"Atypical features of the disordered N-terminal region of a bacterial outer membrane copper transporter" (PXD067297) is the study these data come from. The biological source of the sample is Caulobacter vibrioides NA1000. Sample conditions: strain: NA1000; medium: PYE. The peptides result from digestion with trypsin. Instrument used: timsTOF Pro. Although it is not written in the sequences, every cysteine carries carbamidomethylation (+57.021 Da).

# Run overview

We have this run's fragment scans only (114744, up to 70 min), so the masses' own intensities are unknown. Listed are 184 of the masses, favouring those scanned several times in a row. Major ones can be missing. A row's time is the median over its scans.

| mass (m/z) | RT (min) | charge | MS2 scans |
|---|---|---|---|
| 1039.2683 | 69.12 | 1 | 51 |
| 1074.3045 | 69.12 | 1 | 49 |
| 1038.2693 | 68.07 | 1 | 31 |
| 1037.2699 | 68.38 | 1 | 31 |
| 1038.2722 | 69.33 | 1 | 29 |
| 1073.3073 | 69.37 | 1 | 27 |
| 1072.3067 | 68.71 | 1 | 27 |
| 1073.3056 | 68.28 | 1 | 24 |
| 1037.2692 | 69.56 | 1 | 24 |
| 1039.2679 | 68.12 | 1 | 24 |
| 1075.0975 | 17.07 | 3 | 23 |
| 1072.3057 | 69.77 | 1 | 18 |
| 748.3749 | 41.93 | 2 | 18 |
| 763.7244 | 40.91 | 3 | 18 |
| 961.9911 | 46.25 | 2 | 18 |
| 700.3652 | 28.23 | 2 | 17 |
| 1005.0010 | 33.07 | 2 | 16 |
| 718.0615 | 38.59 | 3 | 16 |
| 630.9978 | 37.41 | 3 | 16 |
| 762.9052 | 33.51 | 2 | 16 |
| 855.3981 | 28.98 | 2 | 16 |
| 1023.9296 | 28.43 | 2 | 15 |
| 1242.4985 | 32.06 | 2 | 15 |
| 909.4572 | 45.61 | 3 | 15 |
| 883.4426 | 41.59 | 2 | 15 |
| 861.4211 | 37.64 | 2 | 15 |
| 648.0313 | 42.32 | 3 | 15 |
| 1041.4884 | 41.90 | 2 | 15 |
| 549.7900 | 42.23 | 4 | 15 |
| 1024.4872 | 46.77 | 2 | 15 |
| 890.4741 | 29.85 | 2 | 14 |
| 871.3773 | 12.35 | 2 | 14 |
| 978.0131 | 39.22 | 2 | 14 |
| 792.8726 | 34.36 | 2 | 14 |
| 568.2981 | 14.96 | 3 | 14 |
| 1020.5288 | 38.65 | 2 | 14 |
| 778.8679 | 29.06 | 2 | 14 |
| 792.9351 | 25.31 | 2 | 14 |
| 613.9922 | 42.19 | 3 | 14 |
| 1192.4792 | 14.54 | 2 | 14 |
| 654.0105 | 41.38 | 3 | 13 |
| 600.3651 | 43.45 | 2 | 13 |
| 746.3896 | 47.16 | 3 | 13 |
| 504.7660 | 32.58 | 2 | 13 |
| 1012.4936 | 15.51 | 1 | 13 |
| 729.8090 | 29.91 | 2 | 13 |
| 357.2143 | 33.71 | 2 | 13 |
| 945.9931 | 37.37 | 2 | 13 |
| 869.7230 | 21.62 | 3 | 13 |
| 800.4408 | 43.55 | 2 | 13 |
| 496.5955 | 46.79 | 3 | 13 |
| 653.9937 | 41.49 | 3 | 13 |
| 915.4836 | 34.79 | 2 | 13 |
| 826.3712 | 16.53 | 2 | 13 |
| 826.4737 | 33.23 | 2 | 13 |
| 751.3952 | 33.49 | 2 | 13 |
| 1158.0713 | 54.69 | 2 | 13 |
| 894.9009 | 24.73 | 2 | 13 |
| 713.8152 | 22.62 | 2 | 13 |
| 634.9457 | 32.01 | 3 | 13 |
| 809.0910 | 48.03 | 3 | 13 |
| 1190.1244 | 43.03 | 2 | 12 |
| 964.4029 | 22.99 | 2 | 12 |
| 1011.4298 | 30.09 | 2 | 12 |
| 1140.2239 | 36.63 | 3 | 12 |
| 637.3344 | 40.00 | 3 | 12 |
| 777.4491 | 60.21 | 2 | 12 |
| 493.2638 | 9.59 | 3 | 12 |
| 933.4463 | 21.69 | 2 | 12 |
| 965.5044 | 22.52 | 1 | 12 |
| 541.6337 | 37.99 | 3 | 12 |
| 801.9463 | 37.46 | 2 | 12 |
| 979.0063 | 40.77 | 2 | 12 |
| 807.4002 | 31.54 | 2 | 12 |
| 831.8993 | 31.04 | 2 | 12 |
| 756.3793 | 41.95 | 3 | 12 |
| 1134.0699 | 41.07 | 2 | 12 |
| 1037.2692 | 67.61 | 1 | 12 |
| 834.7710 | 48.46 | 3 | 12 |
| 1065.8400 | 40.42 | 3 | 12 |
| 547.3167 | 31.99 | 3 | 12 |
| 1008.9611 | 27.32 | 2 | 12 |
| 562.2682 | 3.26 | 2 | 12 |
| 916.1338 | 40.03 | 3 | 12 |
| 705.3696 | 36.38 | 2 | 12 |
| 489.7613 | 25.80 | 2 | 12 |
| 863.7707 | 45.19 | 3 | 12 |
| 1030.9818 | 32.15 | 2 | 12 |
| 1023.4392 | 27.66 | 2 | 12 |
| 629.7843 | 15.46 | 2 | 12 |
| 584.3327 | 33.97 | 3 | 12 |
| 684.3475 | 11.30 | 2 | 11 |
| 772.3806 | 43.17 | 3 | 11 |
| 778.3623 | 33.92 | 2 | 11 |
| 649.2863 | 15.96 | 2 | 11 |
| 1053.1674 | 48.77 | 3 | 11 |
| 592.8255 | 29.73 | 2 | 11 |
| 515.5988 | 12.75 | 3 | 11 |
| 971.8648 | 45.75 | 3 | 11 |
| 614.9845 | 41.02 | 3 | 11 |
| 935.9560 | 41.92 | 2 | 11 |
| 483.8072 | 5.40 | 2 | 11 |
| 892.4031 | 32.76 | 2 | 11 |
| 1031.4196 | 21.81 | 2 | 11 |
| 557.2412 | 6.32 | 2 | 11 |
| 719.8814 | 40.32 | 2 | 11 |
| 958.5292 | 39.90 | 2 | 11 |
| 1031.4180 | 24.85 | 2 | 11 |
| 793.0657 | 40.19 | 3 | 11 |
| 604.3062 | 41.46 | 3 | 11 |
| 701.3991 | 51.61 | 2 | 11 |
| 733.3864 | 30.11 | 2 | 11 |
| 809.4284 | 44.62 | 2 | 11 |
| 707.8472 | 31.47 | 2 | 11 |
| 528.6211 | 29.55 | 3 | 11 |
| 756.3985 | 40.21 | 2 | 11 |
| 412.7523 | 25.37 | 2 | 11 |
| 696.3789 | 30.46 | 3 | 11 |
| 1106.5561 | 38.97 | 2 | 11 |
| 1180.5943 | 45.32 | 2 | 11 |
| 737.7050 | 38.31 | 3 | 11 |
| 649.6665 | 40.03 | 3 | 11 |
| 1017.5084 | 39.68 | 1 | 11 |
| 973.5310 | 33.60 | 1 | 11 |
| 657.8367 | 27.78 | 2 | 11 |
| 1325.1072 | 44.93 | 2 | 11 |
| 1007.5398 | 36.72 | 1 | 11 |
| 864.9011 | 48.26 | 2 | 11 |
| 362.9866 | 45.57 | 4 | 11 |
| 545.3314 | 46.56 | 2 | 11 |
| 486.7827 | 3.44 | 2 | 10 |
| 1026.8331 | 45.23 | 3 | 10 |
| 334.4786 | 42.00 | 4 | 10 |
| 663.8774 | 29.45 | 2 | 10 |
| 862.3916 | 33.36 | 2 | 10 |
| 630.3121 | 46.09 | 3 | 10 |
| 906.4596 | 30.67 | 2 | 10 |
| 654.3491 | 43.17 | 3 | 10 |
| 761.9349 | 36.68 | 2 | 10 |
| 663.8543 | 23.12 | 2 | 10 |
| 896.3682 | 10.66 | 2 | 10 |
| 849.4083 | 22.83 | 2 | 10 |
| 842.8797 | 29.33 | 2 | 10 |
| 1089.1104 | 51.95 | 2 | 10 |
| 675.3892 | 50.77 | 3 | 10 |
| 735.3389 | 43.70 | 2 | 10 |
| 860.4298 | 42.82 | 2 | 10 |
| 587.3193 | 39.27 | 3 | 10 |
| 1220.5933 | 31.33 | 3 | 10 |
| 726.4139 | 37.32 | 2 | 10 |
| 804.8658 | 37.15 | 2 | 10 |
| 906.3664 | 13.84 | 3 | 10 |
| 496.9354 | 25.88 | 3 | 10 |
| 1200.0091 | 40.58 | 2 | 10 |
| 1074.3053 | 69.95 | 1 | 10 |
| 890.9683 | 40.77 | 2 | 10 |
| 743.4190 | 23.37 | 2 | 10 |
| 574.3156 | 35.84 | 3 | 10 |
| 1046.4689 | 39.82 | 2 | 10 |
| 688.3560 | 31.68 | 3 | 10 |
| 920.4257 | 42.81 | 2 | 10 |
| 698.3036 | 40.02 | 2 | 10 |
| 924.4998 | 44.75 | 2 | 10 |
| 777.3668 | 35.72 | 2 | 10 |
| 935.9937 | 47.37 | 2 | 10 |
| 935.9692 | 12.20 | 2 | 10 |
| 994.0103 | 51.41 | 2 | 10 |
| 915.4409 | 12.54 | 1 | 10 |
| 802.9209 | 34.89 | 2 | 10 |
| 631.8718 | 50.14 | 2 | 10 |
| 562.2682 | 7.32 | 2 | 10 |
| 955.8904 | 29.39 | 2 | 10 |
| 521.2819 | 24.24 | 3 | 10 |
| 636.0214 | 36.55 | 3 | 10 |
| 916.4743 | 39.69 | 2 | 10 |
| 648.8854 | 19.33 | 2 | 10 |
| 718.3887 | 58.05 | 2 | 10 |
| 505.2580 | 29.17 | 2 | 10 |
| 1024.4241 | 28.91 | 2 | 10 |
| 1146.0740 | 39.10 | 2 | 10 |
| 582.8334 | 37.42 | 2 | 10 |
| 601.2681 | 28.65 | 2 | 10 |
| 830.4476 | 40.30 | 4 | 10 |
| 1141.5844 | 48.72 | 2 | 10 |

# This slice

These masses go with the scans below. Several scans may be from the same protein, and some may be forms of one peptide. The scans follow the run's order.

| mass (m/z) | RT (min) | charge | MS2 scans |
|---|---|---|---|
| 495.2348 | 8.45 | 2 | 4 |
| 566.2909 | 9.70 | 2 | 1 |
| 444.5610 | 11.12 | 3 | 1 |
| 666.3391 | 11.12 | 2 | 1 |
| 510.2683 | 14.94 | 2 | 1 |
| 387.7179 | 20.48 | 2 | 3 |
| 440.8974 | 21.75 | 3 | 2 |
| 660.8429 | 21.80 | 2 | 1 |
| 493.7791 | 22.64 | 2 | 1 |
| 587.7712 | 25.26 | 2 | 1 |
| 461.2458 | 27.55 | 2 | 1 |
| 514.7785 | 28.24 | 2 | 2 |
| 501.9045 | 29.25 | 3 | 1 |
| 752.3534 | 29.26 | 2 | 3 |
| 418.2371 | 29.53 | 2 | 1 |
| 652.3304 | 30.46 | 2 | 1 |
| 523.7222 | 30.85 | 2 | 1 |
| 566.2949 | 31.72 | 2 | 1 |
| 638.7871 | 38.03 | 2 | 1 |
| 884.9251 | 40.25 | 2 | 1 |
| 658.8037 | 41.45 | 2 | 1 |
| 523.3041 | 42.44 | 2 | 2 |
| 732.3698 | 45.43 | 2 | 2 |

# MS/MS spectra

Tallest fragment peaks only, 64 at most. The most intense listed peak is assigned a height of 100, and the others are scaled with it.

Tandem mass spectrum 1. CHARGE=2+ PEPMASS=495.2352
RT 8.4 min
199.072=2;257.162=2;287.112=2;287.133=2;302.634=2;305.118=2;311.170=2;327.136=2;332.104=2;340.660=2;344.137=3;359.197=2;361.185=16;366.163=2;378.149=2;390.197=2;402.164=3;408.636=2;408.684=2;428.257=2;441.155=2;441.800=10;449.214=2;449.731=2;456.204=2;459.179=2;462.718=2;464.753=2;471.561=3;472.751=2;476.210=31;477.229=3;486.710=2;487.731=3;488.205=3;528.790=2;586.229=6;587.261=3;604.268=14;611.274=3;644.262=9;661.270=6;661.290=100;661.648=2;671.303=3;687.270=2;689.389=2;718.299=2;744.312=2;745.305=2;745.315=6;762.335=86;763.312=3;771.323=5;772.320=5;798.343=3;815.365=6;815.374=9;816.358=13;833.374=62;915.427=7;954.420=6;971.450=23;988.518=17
Identified fragments:
287.133: internal TGQ
302.634: y5++
311.170: b4-H2O+
361.185: y3+
402.164: internal TGQD
408.684: y8-NH3++
459.179: y4-NH3+
476.210: y4+
604.268: y5+
611.274: b7-H2O+
644.262: y6-NH3+
661.290: y6+
745.315: y7-NH3+
762.335: y7+
816.358: y8-NH3+
833.374: y8+
915.427: y9-NH3+
Hits:
  GVATGQDADR | 99%

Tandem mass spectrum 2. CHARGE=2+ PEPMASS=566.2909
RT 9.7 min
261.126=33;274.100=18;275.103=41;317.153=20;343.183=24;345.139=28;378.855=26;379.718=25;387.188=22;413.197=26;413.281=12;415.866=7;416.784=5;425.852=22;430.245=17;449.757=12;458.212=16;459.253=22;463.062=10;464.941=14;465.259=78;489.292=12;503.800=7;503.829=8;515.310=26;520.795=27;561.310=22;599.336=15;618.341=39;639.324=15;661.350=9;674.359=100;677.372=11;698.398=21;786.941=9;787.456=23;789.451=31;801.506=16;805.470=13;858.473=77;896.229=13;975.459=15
Identified fragments:
274.100: b3+
345.139: b4+
465.259: y9++
599.336: y5-H2O+
674.359: y6+
787.456: y7+
858.473: y8+
Hits:
  SDAALGQAKDR | 90%

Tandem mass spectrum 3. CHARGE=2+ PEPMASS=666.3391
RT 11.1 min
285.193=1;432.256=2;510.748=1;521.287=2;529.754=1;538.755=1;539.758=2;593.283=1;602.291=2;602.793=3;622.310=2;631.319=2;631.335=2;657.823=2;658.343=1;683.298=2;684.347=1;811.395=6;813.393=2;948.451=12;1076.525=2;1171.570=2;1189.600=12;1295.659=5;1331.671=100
Identified fragments:
432.256: y3+
521.287: b6+
529.754: y9-H2O++
538.755: y9++
593.283: b11++
622.310: y11-NH3++
657.823: precursor-NH3++
684.347: b7+
811.395: y6+
948.451: y7+
1076.525: y9+
1171.570: y10-H2O+
1189.600: y10+
1331.671: precursor+
Hits:
  AALGAHYTDREK | 99%

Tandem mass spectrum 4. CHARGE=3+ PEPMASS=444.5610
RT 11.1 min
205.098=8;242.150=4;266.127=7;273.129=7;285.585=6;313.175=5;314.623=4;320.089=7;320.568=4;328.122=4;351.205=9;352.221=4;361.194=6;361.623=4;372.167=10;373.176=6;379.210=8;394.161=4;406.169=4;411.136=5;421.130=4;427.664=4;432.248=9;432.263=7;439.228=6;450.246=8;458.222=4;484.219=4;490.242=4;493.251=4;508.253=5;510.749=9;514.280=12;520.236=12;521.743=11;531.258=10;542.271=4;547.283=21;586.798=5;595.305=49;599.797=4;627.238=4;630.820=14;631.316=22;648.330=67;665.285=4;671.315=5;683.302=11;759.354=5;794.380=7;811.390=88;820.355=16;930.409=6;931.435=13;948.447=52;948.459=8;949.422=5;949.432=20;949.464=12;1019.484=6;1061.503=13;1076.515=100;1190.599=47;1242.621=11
The same neutral mass as scan 3, at another charge and at about the same time. Recurring here: that scan's y3+, y6+, y7+ and y9+.
Identified fragments:
242.150: internal ALG
266.127: internal GAH
372.167: internal AHY
379.210: internal LGAH
432.263: y3+
547.283: y4+
586.798: y10-NH3++
595.305: y10++
630.820: y11++
631.316: y5-NH3+
648.330: y5+
794.380: y6-NH3+
811.390: y6+
931.435: y7-NH3+
948.459: y7+
1019.484: y8+
1076.515: y9+
1242.621: y11-H2O+
Hits:
  AALGAHYTDREK | 99%

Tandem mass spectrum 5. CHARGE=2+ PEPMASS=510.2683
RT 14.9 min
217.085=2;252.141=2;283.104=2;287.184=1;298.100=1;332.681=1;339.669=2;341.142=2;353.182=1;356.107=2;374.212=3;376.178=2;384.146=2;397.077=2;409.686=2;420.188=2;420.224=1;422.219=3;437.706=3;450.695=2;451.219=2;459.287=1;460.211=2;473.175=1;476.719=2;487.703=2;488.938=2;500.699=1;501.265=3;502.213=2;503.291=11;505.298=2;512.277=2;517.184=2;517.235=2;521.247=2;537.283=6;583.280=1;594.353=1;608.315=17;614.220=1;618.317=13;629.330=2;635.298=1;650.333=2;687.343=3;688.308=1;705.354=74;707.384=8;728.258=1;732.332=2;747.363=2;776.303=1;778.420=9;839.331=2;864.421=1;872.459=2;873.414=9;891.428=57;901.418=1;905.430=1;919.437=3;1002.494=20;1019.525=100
Identified fragments:
287.184: a2+
353.182: y6++
374.212: a3+
437.706: y7-NH3++
501.265: precursor-H2O++
503.291: y4+
517.235: b4+
618.317: y5+
687.343: y6-H2O+
705.354: y6+
732.332: b6+
873.414: y7-H2O+
891.428: y7+
1019.525: precursor+
Hits:
  KWSDSQLR | 98%

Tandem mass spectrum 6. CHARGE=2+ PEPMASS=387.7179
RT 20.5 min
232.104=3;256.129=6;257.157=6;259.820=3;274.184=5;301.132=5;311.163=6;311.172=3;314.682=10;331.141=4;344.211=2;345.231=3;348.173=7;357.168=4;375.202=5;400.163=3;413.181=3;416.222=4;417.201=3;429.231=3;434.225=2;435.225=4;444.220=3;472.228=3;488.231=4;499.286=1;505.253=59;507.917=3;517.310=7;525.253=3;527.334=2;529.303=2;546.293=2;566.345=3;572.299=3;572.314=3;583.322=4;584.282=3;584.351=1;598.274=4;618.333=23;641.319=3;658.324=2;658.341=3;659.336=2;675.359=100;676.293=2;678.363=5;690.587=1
Identified fragments:
257.157: y2-NH3+
274.184: y2+
331.141: internal ACV
434.225: y3+
488.231: y4-NH3+
505.253: y4+
618.333: y5+
658.341: y6-NH3+
675.359: y6+
Hits:
  VGLACVR | 99%

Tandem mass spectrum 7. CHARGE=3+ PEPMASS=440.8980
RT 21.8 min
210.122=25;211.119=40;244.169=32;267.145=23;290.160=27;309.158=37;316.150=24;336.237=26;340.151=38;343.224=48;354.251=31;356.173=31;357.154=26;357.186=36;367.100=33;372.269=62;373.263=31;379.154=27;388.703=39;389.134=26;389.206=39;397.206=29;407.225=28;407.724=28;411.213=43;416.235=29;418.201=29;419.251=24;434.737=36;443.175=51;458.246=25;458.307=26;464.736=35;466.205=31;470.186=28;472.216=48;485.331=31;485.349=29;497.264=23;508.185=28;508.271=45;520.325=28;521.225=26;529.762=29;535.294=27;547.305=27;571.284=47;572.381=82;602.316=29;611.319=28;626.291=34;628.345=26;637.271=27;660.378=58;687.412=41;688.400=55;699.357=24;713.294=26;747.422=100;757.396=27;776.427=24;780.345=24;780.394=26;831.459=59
Identified fragments:
210.122: b2-H2O+
244.169: y2+
354.251: y3-H2O+
372.269: y3+
407.225: y8-H2O++
407.724: y8-NH3++
416.235: y8++
464.736: y9-H2O++
472.216: b4-H2O+
485.349: y4+
572.381: y5+
687.412: y6+
831.459: y8+
Hits:
  QVFDGSDSLKPK | 90%

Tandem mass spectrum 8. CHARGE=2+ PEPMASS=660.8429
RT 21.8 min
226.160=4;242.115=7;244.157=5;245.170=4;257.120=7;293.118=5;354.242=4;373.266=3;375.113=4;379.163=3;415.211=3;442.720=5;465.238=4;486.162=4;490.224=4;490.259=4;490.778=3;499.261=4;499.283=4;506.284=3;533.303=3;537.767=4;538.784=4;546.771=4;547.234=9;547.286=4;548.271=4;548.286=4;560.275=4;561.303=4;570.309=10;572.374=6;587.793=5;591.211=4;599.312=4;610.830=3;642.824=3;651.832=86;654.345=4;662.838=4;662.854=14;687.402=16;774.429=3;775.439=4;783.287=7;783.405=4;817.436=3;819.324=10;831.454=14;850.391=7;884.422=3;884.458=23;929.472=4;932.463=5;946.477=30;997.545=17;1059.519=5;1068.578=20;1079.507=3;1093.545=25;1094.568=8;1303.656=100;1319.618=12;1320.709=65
Same neutral mass as scan 7, in a different charge state and at about the same time. Recurring here: that scan's y5+, y6+ and y8+.
Identified fragments:
375.113: internal DGSD
465.238: y9-NH3++
490.224: b4+
547.286: y10++
572.374: y5+
587.793: b11++
651.832: precursor-H2O++
687.402: y6+
774.429: y7+
819.324: b8-NH3+
831.454: y8+
946.477: y9+
1059.519: b10-H2O+
1093.545: y10+
Hits:
  QVFDGSDSLKPK | 99%

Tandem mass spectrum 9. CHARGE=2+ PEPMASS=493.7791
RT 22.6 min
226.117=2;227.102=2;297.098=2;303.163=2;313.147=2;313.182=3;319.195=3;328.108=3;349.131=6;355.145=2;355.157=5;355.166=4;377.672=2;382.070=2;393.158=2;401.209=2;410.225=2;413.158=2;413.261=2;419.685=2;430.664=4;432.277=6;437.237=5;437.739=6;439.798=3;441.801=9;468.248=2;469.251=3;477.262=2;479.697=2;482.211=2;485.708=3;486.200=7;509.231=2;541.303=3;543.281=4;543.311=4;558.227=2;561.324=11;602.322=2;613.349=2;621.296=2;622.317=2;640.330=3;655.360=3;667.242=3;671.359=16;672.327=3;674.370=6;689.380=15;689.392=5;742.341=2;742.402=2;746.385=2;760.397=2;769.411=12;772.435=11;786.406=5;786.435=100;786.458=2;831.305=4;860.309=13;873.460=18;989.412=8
Identified fragments:
226.117: internal PQ
313.147: internal SPQ
319.195: y3+
355.157: internal PQE
432.277: y4+
437.237: y8++
543.311: y5-H2O+
561.324: y5+
640.330: internal PQELTA
671.359: y6-H2O+
689.380: y6+
769.411: b7+
786.435: y7+
873.460: y8+
Hits:
  ISPQELTAK | 99%

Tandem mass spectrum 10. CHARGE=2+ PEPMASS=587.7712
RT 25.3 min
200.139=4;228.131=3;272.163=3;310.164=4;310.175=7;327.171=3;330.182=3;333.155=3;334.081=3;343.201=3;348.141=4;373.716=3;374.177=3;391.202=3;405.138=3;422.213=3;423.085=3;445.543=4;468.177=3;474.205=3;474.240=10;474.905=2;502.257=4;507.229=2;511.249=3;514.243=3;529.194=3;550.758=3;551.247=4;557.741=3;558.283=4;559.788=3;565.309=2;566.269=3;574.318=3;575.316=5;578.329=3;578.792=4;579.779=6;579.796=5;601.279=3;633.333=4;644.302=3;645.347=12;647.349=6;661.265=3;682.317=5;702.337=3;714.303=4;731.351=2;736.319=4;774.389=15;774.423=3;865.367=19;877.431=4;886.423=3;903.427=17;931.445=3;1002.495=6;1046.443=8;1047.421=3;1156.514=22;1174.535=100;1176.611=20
Identified fragments:
310.175: y2+
682.317: y5+
736.319: b6+
865.367: b7+
1046.443: y8+
1174.535: precursor+
Hits:
  KGCFGWEYK | 90%
Probably co-isolated: ATVEEAVWNR (2+, m/z 587.80): b6+ 601.279, y5+ 645.347, y6+ 774.389, b8+ 886.423, y7+ 903.427, y8+ 1002.495

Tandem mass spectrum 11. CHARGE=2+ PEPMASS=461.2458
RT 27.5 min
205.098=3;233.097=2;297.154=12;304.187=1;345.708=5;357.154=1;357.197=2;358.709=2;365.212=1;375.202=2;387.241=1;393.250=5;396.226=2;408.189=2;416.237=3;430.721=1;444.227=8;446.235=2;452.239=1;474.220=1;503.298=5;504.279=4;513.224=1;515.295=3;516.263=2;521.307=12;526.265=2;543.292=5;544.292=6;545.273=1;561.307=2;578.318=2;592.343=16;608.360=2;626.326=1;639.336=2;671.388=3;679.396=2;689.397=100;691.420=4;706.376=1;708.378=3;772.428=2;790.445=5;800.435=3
Identified fragments:
205.098: a2+
233.097: b2+
297.154: internal PAQ
375.202: internal QFV
393.250: y3+
444.227: internal PAQF
452.239: precursor-H2O++
503.298: y4-H2O+
504.279: y4-NH3+
521.307: y4+
543.292: internal PAQFV
592.343: y5+
689.397: y6+
772.428: y7-H2O+
790.445: y7+
Hits:
  MTPAQFVK | 99%

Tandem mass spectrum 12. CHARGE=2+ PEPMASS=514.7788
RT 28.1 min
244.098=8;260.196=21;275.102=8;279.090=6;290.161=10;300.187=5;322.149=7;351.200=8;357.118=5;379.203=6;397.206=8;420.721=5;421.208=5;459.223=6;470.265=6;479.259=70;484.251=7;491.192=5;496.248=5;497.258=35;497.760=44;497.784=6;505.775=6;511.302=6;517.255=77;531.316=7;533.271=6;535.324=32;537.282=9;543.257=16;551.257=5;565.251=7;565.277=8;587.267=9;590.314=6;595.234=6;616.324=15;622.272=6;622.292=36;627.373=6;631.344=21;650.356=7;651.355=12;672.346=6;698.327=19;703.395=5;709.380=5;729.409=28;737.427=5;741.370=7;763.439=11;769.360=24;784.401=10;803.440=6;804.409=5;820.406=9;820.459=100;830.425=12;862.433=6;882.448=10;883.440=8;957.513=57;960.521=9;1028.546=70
Identified fragments:
260.196: y2+
379.203: b4+
470.265: y9-H2O++
479.259: y9++
505.775: precursor-H2O++
535.324: y5+
565.277: b6+
622.292: b7+
650.356: y6+
741.370: a8+
763.439: y7+
769.360: b8+
803.440: y8-NH3+
820.459: y8+
882.448: b9+
957.513: y9+
1028.546: precursor+
Hits:
  AHGLDAGFLK | 99%

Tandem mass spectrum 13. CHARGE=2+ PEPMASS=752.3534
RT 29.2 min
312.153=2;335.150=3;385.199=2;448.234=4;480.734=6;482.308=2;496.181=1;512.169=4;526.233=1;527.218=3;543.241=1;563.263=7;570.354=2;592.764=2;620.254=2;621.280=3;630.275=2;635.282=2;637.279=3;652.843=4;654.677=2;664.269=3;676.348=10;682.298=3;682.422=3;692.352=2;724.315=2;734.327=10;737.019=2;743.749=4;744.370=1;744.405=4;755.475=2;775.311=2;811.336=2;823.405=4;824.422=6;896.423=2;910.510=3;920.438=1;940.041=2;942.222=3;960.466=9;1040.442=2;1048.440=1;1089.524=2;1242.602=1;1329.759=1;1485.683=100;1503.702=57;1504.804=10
Identified fragments:
335.150: y2+
448.234: y3+
480.734: y7++
526.233: b5-H2O+
527.218: b5-NH3+
563.263: y4+
664.269: b6-NH3+
676.348: y5+
811.336: b7-NH3+
823.405: y6+
960.466: y7+
1089.524: y8+
1503.702: precursor+
Hits:
  QASQEHFLDLCR | 99%

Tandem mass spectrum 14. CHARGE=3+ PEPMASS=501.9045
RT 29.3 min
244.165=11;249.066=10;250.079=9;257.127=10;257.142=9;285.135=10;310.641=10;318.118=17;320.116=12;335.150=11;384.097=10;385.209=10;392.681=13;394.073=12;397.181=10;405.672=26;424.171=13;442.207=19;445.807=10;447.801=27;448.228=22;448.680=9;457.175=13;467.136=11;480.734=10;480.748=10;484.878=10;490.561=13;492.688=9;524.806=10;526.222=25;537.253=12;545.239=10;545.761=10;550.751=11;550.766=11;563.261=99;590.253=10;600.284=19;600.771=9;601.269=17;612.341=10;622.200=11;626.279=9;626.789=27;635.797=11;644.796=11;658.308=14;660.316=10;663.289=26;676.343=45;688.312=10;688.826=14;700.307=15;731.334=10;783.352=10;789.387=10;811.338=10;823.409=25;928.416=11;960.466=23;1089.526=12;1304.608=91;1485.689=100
The same neutral mass as scan 13, at another charge and at about the same time. Shared peaks include that scan's y2+, y3+, y4+, y5+, y6+, y7+, y7++ and y8+.
Identified fragments:
285.135: internal HF
318.118: y2-NH3+
335.150: y2+
397.181: b4-H2O+
405.672: b7-H2O++
448.228: y3+
480.734: y7++
526.222: b5-H2O+
563.261: y4+
600.284: y9-H2O++
600.771: y9-NH3++
663.289: b6-H2O+
676.343: y5+
688.312: y11++
811.338: b7-NH3+
823.409: y6+
960.466: y7+
1089.526: y8+
1304.608: y10+
Hits:
  QASQEHFLDLCR | 99%

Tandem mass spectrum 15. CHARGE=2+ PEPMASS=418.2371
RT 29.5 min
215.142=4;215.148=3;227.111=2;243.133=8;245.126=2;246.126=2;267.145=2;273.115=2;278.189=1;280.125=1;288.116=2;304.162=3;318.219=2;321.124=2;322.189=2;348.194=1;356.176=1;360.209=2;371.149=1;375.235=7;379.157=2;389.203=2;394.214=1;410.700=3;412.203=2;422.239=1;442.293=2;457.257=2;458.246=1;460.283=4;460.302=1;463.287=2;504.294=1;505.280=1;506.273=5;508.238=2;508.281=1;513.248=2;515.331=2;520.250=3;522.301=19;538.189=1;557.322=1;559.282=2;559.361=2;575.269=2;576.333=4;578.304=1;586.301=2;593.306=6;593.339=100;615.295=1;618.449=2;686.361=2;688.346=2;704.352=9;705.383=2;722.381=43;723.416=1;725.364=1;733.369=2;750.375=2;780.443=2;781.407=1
Identified fragments:
215.142: a2+
243.133: b2+
245.126: y2-NH3+
375.235: y3+
504.294: y4-H2O+
505.280: y4-NH3+
522.301: y4+
593.339: y5+
722.381: y6+
Hits:
  LEAFLSR | 99%

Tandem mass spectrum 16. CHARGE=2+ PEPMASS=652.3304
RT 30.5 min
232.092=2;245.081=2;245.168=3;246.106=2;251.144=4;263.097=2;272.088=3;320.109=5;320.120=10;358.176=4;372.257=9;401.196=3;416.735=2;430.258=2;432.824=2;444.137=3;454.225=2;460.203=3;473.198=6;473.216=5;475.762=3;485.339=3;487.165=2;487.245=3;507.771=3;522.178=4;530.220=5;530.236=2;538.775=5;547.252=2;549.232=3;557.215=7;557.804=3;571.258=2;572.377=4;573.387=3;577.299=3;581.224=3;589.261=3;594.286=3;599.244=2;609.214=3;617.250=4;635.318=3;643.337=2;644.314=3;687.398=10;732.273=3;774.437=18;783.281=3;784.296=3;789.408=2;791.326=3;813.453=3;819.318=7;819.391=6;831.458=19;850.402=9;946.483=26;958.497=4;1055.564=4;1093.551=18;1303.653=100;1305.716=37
Relative to scan 8, the neutral mass is about 17.02 Da lighter. Shared peaks include scan 8's y5+, y6+, y7+, y8+, y9+ and y10+. Shifted by that mass: that scan's b4+ to 473.198.
Identified fragments:
358.176: b3+
372.257: y3+
473.198: b4+
485.339: y4+
530.220: b5+
538.775: y10-NH3++
572.377: y5+
589.261: a6+
599.244: b6-H2O+
617.250: b6+
643.337: precursor-H2O++
687.398: y6+
732.273: b7+
774.437: y7+
813.453: y8-H2O+
819.318: b8+
831.458: y8+
946.483: y9+
1093.551: y10+
1303.653: precursor+
Hits:
  (pyro)-QVFDGSDSLKPK | 99%

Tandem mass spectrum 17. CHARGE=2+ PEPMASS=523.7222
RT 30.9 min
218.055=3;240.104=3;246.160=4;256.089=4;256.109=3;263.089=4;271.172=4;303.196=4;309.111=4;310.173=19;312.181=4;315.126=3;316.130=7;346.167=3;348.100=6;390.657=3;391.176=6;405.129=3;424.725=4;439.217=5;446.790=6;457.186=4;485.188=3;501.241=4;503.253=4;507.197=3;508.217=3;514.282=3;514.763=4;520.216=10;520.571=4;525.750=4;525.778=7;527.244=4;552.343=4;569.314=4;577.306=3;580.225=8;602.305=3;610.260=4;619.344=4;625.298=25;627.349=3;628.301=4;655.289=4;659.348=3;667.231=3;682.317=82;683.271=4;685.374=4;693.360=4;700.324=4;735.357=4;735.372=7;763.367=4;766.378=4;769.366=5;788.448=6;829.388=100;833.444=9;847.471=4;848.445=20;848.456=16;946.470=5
Identified fragments:
310.173: y2+
316.130: internal WE
391.176: internal FGW
439.217: y3+
520.216: internal FGWE
625.298: y4+
682.317: y5+
829.388: y6+
Hits:
  GCFGWEYK | 99%

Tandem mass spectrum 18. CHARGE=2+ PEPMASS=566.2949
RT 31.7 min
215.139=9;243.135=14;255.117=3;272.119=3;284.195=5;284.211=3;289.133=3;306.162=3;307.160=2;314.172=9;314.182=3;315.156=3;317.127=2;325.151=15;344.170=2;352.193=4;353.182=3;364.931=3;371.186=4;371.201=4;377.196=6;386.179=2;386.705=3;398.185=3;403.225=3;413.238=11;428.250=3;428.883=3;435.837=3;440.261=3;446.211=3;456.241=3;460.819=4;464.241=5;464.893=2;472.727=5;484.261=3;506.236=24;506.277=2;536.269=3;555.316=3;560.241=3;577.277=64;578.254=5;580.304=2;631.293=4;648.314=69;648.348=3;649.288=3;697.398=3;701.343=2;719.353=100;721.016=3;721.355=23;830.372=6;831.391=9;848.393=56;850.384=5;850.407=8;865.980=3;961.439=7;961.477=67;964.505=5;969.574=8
Identified fragments:
215.139: internal LE-CO
243.135: internal LE
284.195: b3+
289.133: y2-NH3+
306.162: y2+
314.172: internal LEA
377.196: y3+
413.238: b4+
472.727: y9-NH3++
506.236: y4+
555.316: b6+
560.241: y5-NH3+
577.277: y5+
631.293: y6-NH3+
648.314: y6+
701.343: y7-H2O+
719.353: y7+
830.372: y8-H2O+
848.393: y8+
961.477: y9+
Hits:
  AVLEAAAEAMR | 99%

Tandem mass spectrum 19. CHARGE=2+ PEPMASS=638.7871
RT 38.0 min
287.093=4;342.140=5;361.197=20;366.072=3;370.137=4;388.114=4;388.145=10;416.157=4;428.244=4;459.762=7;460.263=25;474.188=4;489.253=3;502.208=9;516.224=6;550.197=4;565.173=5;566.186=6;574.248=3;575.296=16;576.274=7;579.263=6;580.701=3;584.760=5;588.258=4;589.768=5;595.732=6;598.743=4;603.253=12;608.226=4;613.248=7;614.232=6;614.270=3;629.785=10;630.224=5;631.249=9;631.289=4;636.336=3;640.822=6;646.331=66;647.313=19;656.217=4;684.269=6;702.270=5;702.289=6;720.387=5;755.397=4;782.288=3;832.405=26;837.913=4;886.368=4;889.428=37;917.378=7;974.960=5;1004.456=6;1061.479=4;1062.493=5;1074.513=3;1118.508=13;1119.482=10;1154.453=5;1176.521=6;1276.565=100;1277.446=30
Identified fragments:
361.197: y2+
370.137: b5-H2O+
388.145: b5+
416.157: internal GDGW
460.263: y3+
575.296: y4+
579.263: y11-H2O++
588.258: y11++
603.253: a7+
613.248: b7-H2O+
629.785: precursor-H2O++
631.249: b7+
646.331: y5+
684.269: b8-H2O+
702.289: b8+
832.405: y6+
889.428: y7+
1004.456: y8+
1061.479: y9+
1118.508: y10+
1276.565: precursor+
Hits:
  TGGGDGWADVWR | 99%

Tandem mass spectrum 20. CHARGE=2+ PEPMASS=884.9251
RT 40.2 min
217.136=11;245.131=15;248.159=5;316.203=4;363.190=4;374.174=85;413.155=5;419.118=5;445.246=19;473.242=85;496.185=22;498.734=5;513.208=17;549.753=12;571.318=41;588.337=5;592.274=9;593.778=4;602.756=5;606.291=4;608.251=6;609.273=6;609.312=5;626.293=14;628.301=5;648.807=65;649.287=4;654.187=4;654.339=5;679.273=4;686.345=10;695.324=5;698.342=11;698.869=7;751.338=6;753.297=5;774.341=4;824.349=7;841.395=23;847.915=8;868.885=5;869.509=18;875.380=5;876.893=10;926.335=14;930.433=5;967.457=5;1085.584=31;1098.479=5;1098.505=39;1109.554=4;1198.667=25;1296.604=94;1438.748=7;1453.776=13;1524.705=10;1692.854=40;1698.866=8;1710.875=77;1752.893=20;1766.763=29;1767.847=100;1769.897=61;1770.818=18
Identified fragments:
217.136: a2+
245.131: b2+
374.174: b3+
445.246: a4+
473.242: b4+
549.753: y10++
571.318: y5+
648.807: y12++
686.345: y6+
698.342: y13++
1098.505: y10+
1296.604: y12+
1524.705: y14+
Hits:
  MLEVPTPAEDDPLGER | 90%

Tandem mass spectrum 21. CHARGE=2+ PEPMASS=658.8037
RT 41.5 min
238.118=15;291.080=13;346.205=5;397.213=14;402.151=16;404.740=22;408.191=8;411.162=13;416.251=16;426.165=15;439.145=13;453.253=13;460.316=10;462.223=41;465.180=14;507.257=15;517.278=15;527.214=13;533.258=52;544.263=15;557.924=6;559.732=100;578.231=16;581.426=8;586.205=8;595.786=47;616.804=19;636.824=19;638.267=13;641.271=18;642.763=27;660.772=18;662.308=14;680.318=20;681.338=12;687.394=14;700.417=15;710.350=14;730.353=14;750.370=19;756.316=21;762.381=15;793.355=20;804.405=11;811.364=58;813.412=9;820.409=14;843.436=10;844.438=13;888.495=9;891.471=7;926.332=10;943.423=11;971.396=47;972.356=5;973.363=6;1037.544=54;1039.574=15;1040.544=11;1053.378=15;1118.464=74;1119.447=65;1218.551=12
Identified fragments:
439.145: internal FCM
462.223: y4+
533.258: y5+
559.732: y9++
662.308: y6-H2O+
680.318: y6+
793.355: y7-H2O+
811.364: y7+
971.396: y8+
1118.464: y9+
Hits:
  VVFCMFAEDAK | 99%

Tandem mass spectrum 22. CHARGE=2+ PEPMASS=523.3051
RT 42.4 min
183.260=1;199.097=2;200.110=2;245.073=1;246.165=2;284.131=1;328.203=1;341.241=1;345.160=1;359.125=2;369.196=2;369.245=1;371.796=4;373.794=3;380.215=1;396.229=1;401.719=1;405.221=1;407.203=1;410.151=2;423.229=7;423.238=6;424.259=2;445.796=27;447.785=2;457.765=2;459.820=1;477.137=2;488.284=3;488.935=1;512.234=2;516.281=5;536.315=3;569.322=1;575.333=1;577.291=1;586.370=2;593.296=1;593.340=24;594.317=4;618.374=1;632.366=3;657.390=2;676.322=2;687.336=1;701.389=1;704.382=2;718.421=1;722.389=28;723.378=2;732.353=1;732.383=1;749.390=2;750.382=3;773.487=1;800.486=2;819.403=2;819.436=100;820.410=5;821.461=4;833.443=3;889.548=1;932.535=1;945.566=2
Identified fragments:
405.221: y3-H2O+
423.238: y3+
457.765: y8-H2O++
536.315: y4+
575.333: y5-H2O+
593.340: y5+
704.382: y6-H2O+
722.389: y6+
819.436: y7+
932.535: y8+
Hits:
  LLPEGLFTR | 99%

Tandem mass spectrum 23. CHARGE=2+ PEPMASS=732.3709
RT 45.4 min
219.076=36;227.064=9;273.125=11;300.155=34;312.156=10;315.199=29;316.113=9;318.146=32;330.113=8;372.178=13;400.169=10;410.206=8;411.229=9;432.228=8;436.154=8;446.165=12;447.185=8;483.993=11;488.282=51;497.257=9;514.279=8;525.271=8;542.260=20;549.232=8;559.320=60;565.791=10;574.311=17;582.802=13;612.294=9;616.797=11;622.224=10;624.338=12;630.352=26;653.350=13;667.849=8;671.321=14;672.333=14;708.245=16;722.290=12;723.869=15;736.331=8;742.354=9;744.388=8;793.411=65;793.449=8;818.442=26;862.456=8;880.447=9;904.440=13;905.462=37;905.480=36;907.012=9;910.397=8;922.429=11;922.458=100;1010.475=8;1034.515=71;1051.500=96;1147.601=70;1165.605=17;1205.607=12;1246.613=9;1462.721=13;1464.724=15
Identified fragments:
300.155: b3+
372.178: internal EIE
488.282: y4+
559.320: y5+
582.802: y10++
630.352: y6+
671.321: b6+
793.411: y7+
904.440: y8-H2O+
922.458: y8+
1051.500: y9+
Hits:
  GIEIEEYAAELAR | 99%
Probably co-isolated: SMVLESFQDLAPK (2+, m/z 732.87): b2+ 219.076, y3+ 315.199, b3+ 318.146, y7+ 818.442, b8+ 922.429, y9+ 1034.515, y10+ 1147.601

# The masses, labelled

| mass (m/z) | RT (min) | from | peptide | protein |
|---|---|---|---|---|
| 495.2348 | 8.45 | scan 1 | GVATGQDADR | Sodium bicarbonate cotransporter (A0A0H3CCP4) |
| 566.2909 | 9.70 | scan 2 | SDAALGQAKDR | site-specific DNA-methyltransferase (adenine-specific) (A0A0H3C6H9) |
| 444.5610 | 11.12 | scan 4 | AALGAHYTDREK | site-specific DNA-methyltransferase (adenine-specific) (A0A0H3C6H9) |
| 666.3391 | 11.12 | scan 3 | AALGAHYTDREK | site-specific DNA-methyltransferase (adenine-specific) (A0A0H3C6H9) |
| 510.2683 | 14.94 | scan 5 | KWSDSQLR | site-specific DNA-methyltransferase (adenine-specific) (A0A0H3C6H9) |
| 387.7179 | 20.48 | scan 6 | VGLACVR | site-specific DNA-methyltransferase (adenine-specific) (A0A0H3C6H9) |
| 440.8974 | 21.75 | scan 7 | QVFDGSDSLKPK | site-specific DNA-methyltransferase (adenine-specific) (A0A0H3C6H9) |
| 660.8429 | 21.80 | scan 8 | QVFDGSDSLKPK | site-specific DNA-methyltransferase (adenine-specific) (A0A0H3C6H9) |
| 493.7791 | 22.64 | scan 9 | ISPQELTAK | site-specific DNA-methyltransferase (adenine-specific) (A0A0H3C6H9) |
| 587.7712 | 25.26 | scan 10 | KGCFGWEYK | site-specific DNA-methyltransferase (adenine-specific) (A0A0H3C6H9) |
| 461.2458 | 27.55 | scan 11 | MTPAQFVK | site-specific DNA-methyltransferase (adenine-specific) (A0A0H3C6H9) |
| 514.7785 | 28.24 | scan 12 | AHGLDAGFLK | Sodium bicarbonate cotransporter (A0A0H3CCP4) |
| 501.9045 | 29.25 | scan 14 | QASQEHFLDLCR | site-specific DNA-methyltransferase (adenine-specific) (A0A0H3C6H9) |
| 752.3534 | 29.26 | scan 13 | QASQEHFLDLCR | site-specific DNA-methyltransferase (adenine-specific) (A0A0H3C6H9) |
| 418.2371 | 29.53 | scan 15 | LEAFLSR | site-specific DNA-methyltransferase (adenine-specific) (A0A0H3C6H9) |
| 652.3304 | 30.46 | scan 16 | (pyro)-QVFDGSDSLKPK | site-specific DNA-methyltransferase (adenine-specific) (A0A0H3C6H9) |
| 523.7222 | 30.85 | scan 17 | GCFGWEYK | site-specific DNA-methyltransferase (adenine-specific) (A0A0H3C6H9) |
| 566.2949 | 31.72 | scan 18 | AVLEAAAEAMR | site-specific DNA-methyltransferase (adenine-specific) (A0A0H3C6H9) |
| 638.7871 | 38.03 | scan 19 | TGGGDGWADVWR | site-specific DNA-methyltransferase (adenine-specific) (A0A0H3C6H9) |
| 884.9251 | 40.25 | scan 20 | MLEVPTPAEDDPLGER | site-specific DNA-methyltransferase (adenine-specific) (A0A0H3C6H9) |
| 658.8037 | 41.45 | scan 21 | VVFCMFAEDAK | site-specific DNA-methyltransferase (adenine-specific) (A0A0H3C6H9) |
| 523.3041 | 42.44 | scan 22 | LLPEGLFTR | site-specific DNA-methyltransferase (adenine-specific) (A0A0H3C6H9) |
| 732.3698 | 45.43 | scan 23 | GIEIEEYAAELAR | site-specific DNA-methyltransferase (adenine-specific) (A0A0H3C6H9) |

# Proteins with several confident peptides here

- Scans 1 and 12: 2 peptides of Sodium bicarbonate cotransporter (CCNA_03624, A0A0H3CCP4). These scans cover residues 66-75 and 163-172 of its 336 residues.
- Scans 2, 3, 4, 5, 6, 7, 8, 9, 10, 11, 13, 14, 15, 16, 17, 18, 19, 20, 21, 22 and 23: 17 peptides of site-specific DNA-methyltransferase (adenine-specific) (CCNA_00869, A0A0H3C6H9). These scans cover residues 1-16, 19-46, 56-76, 142-162, 191-210, 301-312, 352-362, 386-403 and 450-469 of its 985 residues.